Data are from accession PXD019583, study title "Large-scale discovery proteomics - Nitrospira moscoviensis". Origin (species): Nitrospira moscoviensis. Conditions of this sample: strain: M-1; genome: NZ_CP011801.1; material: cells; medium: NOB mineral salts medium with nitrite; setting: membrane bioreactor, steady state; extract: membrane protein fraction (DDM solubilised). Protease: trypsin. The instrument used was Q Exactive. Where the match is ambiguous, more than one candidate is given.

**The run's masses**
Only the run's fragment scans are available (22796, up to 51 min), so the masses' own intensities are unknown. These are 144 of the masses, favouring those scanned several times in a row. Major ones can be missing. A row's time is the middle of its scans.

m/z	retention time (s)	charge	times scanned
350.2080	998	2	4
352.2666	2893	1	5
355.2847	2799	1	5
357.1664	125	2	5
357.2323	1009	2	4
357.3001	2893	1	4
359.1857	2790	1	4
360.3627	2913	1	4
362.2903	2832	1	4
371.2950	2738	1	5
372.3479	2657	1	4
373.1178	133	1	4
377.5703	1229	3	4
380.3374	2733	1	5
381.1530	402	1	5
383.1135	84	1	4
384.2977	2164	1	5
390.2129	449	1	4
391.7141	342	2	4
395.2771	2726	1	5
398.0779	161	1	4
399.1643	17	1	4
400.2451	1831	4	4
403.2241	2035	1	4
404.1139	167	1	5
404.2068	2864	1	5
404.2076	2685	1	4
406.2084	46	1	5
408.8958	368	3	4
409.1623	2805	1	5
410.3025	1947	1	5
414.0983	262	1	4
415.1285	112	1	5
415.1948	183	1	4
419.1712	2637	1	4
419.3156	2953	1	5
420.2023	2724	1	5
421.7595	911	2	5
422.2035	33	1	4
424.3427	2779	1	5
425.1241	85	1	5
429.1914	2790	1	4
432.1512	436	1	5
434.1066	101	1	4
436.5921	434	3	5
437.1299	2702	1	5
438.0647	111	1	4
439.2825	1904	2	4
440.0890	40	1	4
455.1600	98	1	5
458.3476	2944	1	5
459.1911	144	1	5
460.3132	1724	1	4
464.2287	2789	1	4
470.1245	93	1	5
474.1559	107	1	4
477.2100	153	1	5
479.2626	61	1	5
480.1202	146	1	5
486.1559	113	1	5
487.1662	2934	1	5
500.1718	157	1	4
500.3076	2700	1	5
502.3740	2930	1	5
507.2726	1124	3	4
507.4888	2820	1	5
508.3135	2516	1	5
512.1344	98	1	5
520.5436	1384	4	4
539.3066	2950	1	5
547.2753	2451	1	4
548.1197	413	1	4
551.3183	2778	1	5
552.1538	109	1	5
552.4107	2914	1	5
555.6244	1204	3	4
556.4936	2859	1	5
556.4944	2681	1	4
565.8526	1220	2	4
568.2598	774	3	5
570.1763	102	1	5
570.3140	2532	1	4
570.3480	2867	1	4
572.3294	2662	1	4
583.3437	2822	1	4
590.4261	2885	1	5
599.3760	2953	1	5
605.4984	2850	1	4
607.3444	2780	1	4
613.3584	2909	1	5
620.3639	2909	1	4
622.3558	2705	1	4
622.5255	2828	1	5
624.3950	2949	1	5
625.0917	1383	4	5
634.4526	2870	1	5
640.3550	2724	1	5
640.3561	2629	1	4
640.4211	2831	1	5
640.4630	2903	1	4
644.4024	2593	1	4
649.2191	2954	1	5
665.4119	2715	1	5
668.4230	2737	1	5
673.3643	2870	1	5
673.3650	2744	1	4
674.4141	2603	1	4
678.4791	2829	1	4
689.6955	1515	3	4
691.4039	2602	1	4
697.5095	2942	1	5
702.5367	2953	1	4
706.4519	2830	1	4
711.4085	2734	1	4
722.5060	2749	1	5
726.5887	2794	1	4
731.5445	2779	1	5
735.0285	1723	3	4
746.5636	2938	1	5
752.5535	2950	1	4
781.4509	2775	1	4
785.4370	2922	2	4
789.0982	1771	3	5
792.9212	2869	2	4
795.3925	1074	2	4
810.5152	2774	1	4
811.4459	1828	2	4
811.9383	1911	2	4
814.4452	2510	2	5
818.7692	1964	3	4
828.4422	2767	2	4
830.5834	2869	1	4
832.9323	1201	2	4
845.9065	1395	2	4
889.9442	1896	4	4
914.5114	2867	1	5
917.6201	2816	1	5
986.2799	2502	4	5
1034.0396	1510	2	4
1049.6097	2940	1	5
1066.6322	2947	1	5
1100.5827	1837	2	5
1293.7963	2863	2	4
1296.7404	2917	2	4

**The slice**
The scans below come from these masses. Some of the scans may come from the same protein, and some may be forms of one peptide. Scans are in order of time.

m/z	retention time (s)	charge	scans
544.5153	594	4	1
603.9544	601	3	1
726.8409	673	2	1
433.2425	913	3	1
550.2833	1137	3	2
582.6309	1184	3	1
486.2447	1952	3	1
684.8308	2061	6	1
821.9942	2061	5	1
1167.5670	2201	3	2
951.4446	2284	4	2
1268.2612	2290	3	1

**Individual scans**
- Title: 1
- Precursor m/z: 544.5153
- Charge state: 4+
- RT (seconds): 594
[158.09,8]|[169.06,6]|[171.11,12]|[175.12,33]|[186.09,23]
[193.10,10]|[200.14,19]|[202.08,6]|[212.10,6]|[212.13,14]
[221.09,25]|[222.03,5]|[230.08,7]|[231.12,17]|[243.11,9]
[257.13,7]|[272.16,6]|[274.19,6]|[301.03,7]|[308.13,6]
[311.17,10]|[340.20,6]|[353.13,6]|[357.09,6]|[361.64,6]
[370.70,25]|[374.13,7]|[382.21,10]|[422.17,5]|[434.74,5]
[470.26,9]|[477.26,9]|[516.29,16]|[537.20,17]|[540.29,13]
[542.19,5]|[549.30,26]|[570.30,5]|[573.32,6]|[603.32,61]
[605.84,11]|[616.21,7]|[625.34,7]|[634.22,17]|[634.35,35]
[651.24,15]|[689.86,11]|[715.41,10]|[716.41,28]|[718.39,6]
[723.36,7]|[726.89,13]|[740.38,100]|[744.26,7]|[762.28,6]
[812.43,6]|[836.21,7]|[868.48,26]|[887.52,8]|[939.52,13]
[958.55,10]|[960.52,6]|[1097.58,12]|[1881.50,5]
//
Sequence: YGSNDNAGQGLGTAKHSNQVR via the M+1 peak
Confidence: very high, 99%
From: Alginate export domain-containing protein (NITMOv2_4425, A0A0K2GIM6)
Ions assigned:
y1-NH3+	158.09
internal GL	171.11
y1+	175.12
internal NA	186.09
a2+	193.10
internal AK	200.14
internal SN	202.08
b2+	221.09
internal ND	230.08
internal NQ	243.11
internal AGQ	257.13
internal LGT	272.16
y2+	274.19
b3+	308.13
y6++	370.70
internal GSND	374.13
b4+	422.17
y7++	434.74
y8++	470.26
y4+	516.29
b5+	537.20
y10-H2O++	540.29
y10++	549.30
y5+	603.32
y11++	605.84
y12-H2O++	625.34
b6-NH3+	634.22
y12++	634.35
b6+	651.24
y13-NH3++	689.86
y6-NH3+	723.36
y14++	726.89
y6+	740.38
b8-NH3+	762.28
y7+	868.48
y8+	939.52
y10+	1097.58

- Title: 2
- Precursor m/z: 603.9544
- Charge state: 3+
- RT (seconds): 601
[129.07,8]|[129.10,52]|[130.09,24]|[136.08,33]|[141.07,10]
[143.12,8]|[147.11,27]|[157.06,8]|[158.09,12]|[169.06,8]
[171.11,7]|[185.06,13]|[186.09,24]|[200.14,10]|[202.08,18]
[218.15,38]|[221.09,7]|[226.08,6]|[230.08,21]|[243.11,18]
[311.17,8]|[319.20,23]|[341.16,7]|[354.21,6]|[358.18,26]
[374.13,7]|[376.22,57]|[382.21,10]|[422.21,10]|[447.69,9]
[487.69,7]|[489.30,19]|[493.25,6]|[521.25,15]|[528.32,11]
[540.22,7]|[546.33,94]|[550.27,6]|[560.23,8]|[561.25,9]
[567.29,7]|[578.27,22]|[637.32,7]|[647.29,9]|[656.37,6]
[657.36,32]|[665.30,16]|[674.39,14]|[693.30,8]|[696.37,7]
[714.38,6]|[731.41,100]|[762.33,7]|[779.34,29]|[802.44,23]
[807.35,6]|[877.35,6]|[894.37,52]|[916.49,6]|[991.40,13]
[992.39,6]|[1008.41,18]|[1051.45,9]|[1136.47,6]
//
Sequence: SNRYGSNDNAGQGLGTAK
Confidence: very high, 99%
From: Alginate export domain-containing protein (NITMOv2_4425, A0A0K2GIM6)
Ions assigned:
internal AG	129.07
y1-H2O+	129.10
y1-NH3+	130.09
immonium Y	136.08
internal GL-CO	143.12
y1+	147.11
internal NA-CO	158.09
internal GL	171.11
b2-NH3+	185.06
internal NA	186.09
y2-H2O+	200.14
b2+	202.08
y2+	218.15
internal YG	221.09
internal ND	230.08
internal NAG	243.11
y3+	319.20
b3-NH3+	341.16
b3+	358.18
internal GSND	374.13
y4+	376.22
b8++	447.69
y5+	489.30
a4+	493.25
b4+	521.25
y6-H2O+	528.32
y6+	546.33
a5+	550.27
b11-NH3++	560.23
b5-NH3+	561.25
b5+	578.27
b6-H2O+	647.29
y7-H2O+	656.37
y7-NH3+	657.36
b6+	665.30
y7+	674.39
y8-NH3+	714.38
y8+	731.41
b7+	779.34
y9+	802.44
b8-NH3+	877.35
b8+	894.37
y10+	916.49
b9-NH3+	991.40
b9+	1008.41
b11+	1136.47

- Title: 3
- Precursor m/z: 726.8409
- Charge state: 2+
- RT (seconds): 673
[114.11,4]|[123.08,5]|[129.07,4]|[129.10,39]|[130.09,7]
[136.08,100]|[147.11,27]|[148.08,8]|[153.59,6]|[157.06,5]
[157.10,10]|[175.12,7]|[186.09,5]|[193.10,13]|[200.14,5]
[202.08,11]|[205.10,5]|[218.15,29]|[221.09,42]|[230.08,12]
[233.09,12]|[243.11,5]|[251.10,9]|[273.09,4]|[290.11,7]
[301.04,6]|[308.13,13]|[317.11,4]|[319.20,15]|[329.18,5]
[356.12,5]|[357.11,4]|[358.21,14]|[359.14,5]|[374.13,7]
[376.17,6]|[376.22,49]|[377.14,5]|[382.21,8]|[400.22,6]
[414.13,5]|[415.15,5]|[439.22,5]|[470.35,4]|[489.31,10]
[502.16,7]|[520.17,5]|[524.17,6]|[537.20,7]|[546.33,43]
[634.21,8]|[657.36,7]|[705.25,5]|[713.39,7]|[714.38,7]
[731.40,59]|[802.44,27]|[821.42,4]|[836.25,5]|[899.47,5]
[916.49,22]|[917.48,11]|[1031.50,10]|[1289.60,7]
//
Relative to scan 2, the neutral mass is about 357.17 Da lighter. The peaks in common include scan 2's y2+, y3+, y4+, y5+, y6+, y8+, y9+ and y10+. Shifted by that mass: scan 2's b5+ to 221.09 (b2+ here), b6+ to 308.13 (b3+ here), b8+ to 537.20 (b5+ here).
Sequence: YGSNDNAGQGLGTAK
Confidence: very high, 99%
From: Alginate export domain-containing protein (NITMOv2_4425, A0A0K2GIM6)
Ions assigned:
internal AG	129.07
y1-H2O+	129.10
y1-NH3+	130.09
immonium Y	136.08
y1+	147.11
internal NA	186.09
a2+	193.10
y2-H2O+	200.14
internal SN	202.08
y2+	218.15
b2+	221.09
internal ND	230.08
internal NAG	243.11
b3-H2O+	290.11
b3+	308.13
internal SND	317.11
y3+	319.20
y7-NH3++	329.18
y4-H2O+	358.21
internal GSND	374.13
y4+	376.22
y5+	489.31
b5-NH3+	520.17
b5+	537.20
y6+	546.33
b6-NH3+	634.21
y7-NH3+	657.36
b7-NH3+	705.25
y8-H2O+	713.39
y8-NH3+	714.38
y8+	731.40
y9+	802.44
y10-NH3+	899.47
y10+	916.49
y11+	1031.50
y14+	1289.60

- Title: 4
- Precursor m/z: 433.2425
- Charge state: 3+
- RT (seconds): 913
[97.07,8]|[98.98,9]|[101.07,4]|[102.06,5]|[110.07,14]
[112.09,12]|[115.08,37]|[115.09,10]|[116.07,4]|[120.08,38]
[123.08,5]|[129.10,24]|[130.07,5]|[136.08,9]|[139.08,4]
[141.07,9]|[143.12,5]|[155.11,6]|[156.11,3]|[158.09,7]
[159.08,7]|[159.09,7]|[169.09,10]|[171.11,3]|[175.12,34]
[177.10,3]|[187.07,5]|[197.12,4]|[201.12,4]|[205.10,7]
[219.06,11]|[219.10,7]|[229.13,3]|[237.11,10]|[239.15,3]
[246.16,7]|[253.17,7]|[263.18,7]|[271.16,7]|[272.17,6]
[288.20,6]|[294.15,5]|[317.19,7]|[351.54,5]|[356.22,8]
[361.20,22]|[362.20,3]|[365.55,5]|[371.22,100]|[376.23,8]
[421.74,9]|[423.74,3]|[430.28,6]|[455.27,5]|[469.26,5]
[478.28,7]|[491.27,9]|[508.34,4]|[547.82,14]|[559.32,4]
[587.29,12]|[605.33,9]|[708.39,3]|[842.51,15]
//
Sequence: ADLRVRPEWR
Confidence: very high, 99%
From: Alginate export domain-containing protein (NITMOv2_4425, A0A0K2GIM6)
Ions assigned:
immonium E	102.06
immonium R-NH3	112.09
y1-NH3+	158.09
a2+	159.08
immonium W	159.09
y1+	175.12
b2+	187.07
y3-NH3++	237.11
y4++	294.15
b6++	356.22
y2+	361.20
y8+++	371.22
y6++	421.74
b8++	469.26
y7-NH3++	491.27
y8-NH3++	547.82
y4+	587.29
y9-NH3++	605.33

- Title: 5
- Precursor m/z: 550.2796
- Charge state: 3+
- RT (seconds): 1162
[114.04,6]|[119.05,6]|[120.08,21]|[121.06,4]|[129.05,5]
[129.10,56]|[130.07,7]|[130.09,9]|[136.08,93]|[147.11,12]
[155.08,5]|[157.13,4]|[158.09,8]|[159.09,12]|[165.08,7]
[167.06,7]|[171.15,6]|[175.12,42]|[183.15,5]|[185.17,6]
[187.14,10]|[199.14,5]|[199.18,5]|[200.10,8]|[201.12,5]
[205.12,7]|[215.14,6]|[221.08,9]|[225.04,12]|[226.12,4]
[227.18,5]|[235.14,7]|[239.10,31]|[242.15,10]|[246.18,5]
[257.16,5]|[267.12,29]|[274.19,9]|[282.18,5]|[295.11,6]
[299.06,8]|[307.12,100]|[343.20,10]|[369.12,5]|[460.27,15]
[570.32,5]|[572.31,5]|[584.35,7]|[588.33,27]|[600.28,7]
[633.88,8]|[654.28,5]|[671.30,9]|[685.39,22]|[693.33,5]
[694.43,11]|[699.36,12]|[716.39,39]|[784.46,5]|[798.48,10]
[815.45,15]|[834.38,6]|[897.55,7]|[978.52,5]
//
Sequence: GNKANDAYVQQWVR
Confidence: very high, 99%
From: Alginate export domain-containing protein (NITMOv2_4425, A0A0K2GIM6)
Ions assigned:
immonium Y	136.08
y1-NH3+	158.09
immonium W	159.09
y1+	175.12
y2-NH3+	257.16
y2+	274.19
y3+	460.27
y4-H2O+	570.32
y4+	588.33
b6+	600.28
b7-NH3+	654.28
b7+	671.30
y5-NH3+	699.36
y5+	716.39
y6+	815.45
b8+	834.38
y7+	978.52

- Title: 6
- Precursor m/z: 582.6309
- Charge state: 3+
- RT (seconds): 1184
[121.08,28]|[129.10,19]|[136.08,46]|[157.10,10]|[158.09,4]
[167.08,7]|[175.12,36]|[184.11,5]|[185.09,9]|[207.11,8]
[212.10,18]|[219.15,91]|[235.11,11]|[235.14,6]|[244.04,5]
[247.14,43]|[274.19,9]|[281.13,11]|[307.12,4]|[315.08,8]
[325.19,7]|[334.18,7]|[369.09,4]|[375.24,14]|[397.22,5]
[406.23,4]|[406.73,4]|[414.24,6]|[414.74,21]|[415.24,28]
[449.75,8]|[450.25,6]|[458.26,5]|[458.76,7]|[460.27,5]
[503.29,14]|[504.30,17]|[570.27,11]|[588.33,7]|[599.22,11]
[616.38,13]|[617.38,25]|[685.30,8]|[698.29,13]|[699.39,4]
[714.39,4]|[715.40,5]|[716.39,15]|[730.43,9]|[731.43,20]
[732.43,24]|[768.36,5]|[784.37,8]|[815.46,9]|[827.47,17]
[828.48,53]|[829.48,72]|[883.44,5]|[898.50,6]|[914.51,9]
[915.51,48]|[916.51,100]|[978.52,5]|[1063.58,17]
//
Compared with scan 5, the neutral mass is about 97.05 Da heavier. Recurring here: that scan's y1+, y2+, y3+, y4+, y5+, y6+ and y7+. Moved by the same mass: scan 5's b7+ to 768.36 (b8+ here).
Sequence: PGNKANDAYVQQWVR
Confidence: high, 90%
From: Alginate export domain-containing protein (NITMOv2_4425, A0A0K2GIM6)
Ions assigned:
immonium Y	136.08
y1-NH3+	158.09
y1+	175.12
y2+	274.19
b4+	397.22
b5-H2O+	450.25
y3+	460.27
y4+	588.33
y5+	716.39
b8+	768.36
y6+	815.46
y7+	978.52

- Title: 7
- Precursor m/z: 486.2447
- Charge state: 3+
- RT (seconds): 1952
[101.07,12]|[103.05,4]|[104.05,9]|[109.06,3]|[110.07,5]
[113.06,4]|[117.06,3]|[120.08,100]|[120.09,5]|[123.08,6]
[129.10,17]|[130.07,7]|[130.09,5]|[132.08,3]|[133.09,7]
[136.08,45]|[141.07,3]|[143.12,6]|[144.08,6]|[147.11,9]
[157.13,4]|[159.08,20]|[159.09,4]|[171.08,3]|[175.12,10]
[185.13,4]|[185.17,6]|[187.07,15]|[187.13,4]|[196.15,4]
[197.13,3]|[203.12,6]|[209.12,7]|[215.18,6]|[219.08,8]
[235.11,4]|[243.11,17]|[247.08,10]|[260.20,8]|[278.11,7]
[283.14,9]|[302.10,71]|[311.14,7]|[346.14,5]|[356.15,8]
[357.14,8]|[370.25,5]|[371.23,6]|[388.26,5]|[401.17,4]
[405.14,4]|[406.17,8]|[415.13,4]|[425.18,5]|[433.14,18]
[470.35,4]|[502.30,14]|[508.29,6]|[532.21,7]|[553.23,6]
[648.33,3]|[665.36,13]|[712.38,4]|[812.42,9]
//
Sequence: DADMVIFYNQIK
Confidence: very high, 99%
From: Alginate export domain-containing protein (NITMOv2_4425, A0A0K2GIM6)
Ions assigned:
immonium Q	101.07
immonium M	104.05
immonium F	120.08
y1-H2O+	129.10
y1-NH3+	130.09
immonium Y	136.08
y1+	147.11
a2+	159.08
b2+	187.07
internal DM-CO	219.08
internal NQ	243.11
internal DM	247.08
y2+	260.20
internal YN	278.11
internal FY-CO	283.14
b3+	302.10
internal FY	311.14
internal DMV	346.14
y3-H2O+	370.25
y3-NH3+	371.23
y3+	388.26
a4+	405.14
internal YNQ	406.17
b4-H2O+	415.13
internal FYN	425.18
b4+	433.14
y4+	502.30
b5+	532.21
y5-NH3+	648.33
y5+	665.36

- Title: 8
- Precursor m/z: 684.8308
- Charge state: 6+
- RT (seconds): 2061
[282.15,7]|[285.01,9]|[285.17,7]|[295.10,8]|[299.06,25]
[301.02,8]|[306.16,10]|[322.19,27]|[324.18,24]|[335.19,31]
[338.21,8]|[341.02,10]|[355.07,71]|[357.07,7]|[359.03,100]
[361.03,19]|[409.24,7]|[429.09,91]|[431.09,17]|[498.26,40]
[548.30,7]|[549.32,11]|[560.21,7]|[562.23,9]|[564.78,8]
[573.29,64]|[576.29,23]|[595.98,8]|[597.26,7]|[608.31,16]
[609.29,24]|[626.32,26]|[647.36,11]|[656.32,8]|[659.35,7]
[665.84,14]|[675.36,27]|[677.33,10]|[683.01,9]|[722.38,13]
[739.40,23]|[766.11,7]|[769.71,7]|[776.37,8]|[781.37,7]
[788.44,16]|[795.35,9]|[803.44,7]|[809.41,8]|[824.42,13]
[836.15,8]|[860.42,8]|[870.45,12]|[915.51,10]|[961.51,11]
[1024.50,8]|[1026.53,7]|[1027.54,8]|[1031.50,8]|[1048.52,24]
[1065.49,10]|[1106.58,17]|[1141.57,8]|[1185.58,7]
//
Sequence: AGRQYVIFGNHSLFGHFDWANTGYSHDGVMLQYSTK
Confidence: high, 90%
From: Alginate export domain-containing protein (NITMOv2_4425, A0A0K2GIM6)
Ions assigned:
b3+	285.17
y3+	335.19
y4+	498.26
b5+	576.29
y5-H2O+	608.31
y5-NH3+	609.29
y5+	626.32
a6+	647.36
b12++	665.84
b6+	675.36
b18+++	683.01
b13++	722.38
y6+	739.40
b7+	788.44
b15++	824.42
y7+	870.45
y9+	1026.53
b10+	1106.58
y10+	1141.57

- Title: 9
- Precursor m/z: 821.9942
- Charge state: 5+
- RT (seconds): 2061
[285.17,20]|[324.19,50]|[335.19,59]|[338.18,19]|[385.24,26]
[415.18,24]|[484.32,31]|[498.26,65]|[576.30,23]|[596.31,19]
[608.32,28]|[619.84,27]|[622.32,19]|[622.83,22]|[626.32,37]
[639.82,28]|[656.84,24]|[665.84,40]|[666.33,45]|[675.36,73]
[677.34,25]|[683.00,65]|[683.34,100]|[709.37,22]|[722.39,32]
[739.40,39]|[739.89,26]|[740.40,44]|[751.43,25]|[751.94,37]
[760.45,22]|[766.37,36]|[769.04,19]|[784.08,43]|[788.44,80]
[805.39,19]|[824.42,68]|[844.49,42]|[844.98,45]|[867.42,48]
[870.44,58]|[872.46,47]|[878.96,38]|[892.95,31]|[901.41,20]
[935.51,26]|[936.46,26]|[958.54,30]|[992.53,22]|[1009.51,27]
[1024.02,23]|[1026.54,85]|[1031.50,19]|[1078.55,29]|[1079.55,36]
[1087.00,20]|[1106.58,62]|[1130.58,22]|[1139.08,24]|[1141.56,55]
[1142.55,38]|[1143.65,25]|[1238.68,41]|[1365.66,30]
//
Sequence: AGRQYVIFGNHSLFGHFDWANTGYSHDGVMLQYSTK via the M+2 peak
Confidence: high, 90%
Other candidates: AGRQYVIFGNHSLFGHFDWAN(deam)TGYSHDGVMLQYSTK via the M+1 peak (very low, 10%)
From: Alginate export domain-containing protein (NITMOv2_4425, A0A0K2GIM6)
Ions assigned, assuming the first:
b3+	285.17
y3+	335.19
b6++	338.18
y4+	498.26
b5+	576.30
y5-H2O+	608.32
b11++	622.32
y5+	626.32
y11++	639.82
b12-H2O++	656.84
b12++	665.84
b6+	675.36
b18+++	683.00
y12++	683.34
b13++	722.39
y6+	739.40
a7+	760.45
b7+	788.44
b15++	824.42
y7+	870.44
b16++	892.95
b8+	935.51
b9+	992.53
y9-NH3+	1009.51
b18++	1024.02
y9+	1026.54
y19++	1087.00
b10+	1106.58
y10+	1141.56
y12+	1365.66

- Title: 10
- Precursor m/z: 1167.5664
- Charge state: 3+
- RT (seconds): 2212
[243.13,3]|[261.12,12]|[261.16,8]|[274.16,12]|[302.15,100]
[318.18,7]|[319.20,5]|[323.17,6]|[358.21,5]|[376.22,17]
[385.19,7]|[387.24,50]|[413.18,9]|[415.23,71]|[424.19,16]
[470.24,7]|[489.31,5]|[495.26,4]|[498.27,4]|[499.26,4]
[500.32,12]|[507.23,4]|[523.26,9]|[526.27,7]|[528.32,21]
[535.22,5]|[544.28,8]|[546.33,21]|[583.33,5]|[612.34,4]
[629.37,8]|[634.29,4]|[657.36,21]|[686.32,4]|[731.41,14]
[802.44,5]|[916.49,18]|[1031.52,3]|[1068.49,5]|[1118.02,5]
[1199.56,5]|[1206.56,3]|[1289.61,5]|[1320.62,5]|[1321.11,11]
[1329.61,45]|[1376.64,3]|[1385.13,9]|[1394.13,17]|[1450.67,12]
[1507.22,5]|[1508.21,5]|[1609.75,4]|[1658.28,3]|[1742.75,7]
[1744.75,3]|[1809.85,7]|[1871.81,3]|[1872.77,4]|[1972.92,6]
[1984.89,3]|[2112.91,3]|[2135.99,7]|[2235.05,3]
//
Relative to scan 2, the neutral mass is about 1690.84 Da heavier. Recurring here: that scan's y3+, y4+, y5+, y6+, y8+, y9+ and y10+.
Sequence: SVPGFLIEPYYVYYSNRYGSNDNAGQGLGTAK
Confidence: very high, 99%
From: Alginate export domain-containing protein (NITMOv2_4425, A0A0K2GIM6)
Ions assigned:
internal IE	243.13
internal PY	261.12
internal FL	261.16
internal PGF	302.15
internal GFL	318.18
y3+	319.20
b4-H2O+	323.17
y4-H2O+	358.21
y4+	376.22
internal PGFL	415.23
internal PYY	424.19
b5-H2O+	470.24
y5+	489.31
internal PYYV	523.26
y6-H2O+	528.32
y6+	546.33
b6-H2O+	583.33
y7-NH3+	657.36
internal PYYVY	686.32
y8+	731.41
y9+	802.44
y10+	916.49
y11+	1031.52
y20++	1068.49
y21++	1118.02
y22++	1199.56
y14+	1289.61
y24-H2O++	1320.62
y24-NH3++	1321.11
y24++	1329.61
b24-H2O++	1376.64
y25-H2O++	1385.13
y25++	1394.13
y26++	1450.67
y27++	1507.22
y18+	1809.85
y19+	1972.92
y20+	2135.99
y21+	2235.05

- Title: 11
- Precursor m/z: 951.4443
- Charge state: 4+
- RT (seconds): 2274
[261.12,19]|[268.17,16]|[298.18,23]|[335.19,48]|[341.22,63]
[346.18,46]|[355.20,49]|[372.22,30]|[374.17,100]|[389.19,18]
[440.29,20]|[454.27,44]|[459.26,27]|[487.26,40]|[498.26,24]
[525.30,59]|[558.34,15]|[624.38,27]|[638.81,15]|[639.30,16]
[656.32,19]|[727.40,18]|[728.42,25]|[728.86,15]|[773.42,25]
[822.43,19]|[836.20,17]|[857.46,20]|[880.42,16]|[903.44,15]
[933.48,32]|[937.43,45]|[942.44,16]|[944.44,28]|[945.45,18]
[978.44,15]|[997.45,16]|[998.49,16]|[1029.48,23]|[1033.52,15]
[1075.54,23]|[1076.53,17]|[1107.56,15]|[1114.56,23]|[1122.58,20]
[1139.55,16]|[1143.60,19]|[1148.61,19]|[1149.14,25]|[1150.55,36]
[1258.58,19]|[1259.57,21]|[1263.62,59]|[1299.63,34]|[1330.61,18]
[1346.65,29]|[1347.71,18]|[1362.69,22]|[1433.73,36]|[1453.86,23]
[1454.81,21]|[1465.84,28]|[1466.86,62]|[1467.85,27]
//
Against scan 8, the neutral mass is about 301.19 Da lighter. The peaks in common include scan 8's y3+ and y4+. Moved by the same mass: that scan's b6+ to 374.17 (b3+ here), b7+ to 487.26 (b4+ here).
Sequence: (pyro)-QYVIFGNHSLFGHFDWANTGYSHDGVMLQYSTK
Confidence: high, 90%
From: Alginate export domain-containing protein (NITMOv2_4425, A0A0K2GIM6)
Ions assigned:
y3+	335.19
a3+	346.18
b3+	374.17
a4+	459.26
b4+	487.26
y4+	498.26
b8+	942.44
b26+++	978.44
b9+	1029.48
b12+	1346.65

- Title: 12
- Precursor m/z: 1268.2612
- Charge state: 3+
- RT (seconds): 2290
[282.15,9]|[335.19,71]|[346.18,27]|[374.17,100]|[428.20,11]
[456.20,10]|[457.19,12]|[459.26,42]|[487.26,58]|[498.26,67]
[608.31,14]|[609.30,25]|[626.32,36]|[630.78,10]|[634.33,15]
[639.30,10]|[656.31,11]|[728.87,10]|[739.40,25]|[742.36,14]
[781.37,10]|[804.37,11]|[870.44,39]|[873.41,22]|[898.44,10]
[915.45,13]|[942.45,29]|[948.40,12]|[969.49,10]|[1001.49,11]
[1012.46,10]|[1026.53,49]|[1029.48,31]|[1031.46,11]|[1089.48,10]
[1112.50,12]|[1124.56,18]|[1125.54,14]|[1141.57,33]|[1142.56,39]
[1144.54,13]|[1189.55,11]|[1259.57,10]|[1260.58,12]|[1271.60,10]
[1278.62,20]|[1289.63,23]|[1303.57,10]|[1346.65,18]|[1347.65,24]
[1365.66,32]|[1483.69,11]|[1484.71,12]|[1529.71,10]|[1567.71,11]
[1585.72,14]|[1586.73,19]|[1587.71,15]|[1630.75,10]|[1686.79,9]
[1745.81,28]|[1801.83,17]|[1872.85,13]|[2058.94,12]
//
Same neutral mass as scan 11, at another charge and at about the same time. Recurring here: that scan's b3+, b4+, b8+, b9+, b12+, y3+ and y4+.
Sequence: (pyro)-QYVIFGNHSLFGHFDWANTGYSHDGVMLQYSTK
Confidence: very high, 99%
From: Alginate export domain-containing protein (NITMOv2_4425, A0A0K2GIM6)
Ions assigned:
y3+	335.19
a3+	346.18
b3+	374.17
internal FGNH	456.20
a4+	459.26
b4+	487.26
y4+	498.26
y5-H2O+	608.31
y5-NH3+	609.30
y5+	626.32
b5+	634.33
y6+	739.40
b13++	742.36
y7+	870.44
b15++	873.41
b8+	942.45
a9+	1001.49
b9-NH3+	1012.46
y9+	1026.53
b9+	1029.48
b10-H2O+	1124.56
b10-NH3+	1125.54
y10+	1141.57
b10+	1142.56
y11+	1278.62
b11+	1289.63
b12+	1346.65
y12-H2O+	1347.65
y12+	1365.66
y14-H2O+	1567.71
y14+	1585.72
y14+ isotope	1586.73
y15+	1686.79
b15+	1745.81

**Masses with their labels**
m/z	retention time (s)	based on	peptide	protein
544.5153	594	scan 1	YGSNDNAGQGLGTAKHSNQVR via the M+1 peak	Alginate export domain-containing protein (A0A0K2GIM6)
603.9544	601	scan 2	SNRYGSNDNAGQGLGTAK	Alginate export domain-containing protein (A0A0K2GIM6)
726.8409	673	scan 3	YGSNDNAGQGLGTAK	Alginate export domain-containing protein (A0A0K2GIM6)
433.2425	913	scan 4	ADLRVRPEWR	Alginate export domain-containing protein (A0A0K2GIM6)
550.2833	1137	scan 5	GNKANDAYVQQWVR	Alginate export domain-containing protein (A0A0K2GIM6)
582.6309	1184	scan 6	PGNKANDAYVQQWVR	Alginate export domain-containing protein (A0A0K2GIM6)
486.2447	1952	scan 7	DADMVIFYNQIK	Alginate export domain-containing protein (A0A0K2GIM6)
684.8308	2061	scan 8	AGRQYVIFGNHSLFGHFDWANTGYSHDGVMLQYSTK	Alginate export domain-containing protein (A0A0K2GIM6)
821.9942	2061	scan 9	AGRQYVIFGNHSLFGHFDWANTGYSHDGVMLQYSTK via the M+2 peak	Alginate export domain-containing protein (A0A0K2GIM6)
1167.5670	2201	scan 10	SVPGFLIEPYYVYYSNRYGSNDNAGQGLGTAK	Alginate export domain-containing protein (A0A0K2GIM6)
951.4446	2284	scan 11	(pyro)-QYVIFGNHSLFGHFDWANTGYSHDGVMLQYSTK	Alginate export domain-containing protein (A0A0K2GIM6)
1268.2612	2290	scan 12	(pyro)-QYVIFGNHSLFGHFDWANTGYSHDGVMLQYSTK	Alginate export domain-containing protein (A0A0K2GIM6)

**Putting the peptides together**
- Scans 1, 2, 3, 4, 5, 6, 7, 8, 9, 10, 11 and 12: 10 peptides of Alginate export domain-containing protein (NITMOv2_4425, A0A0K2GIM6). These scans cover residues 81-90, 118-132, 217-252 and 294-343 of its 568 residues.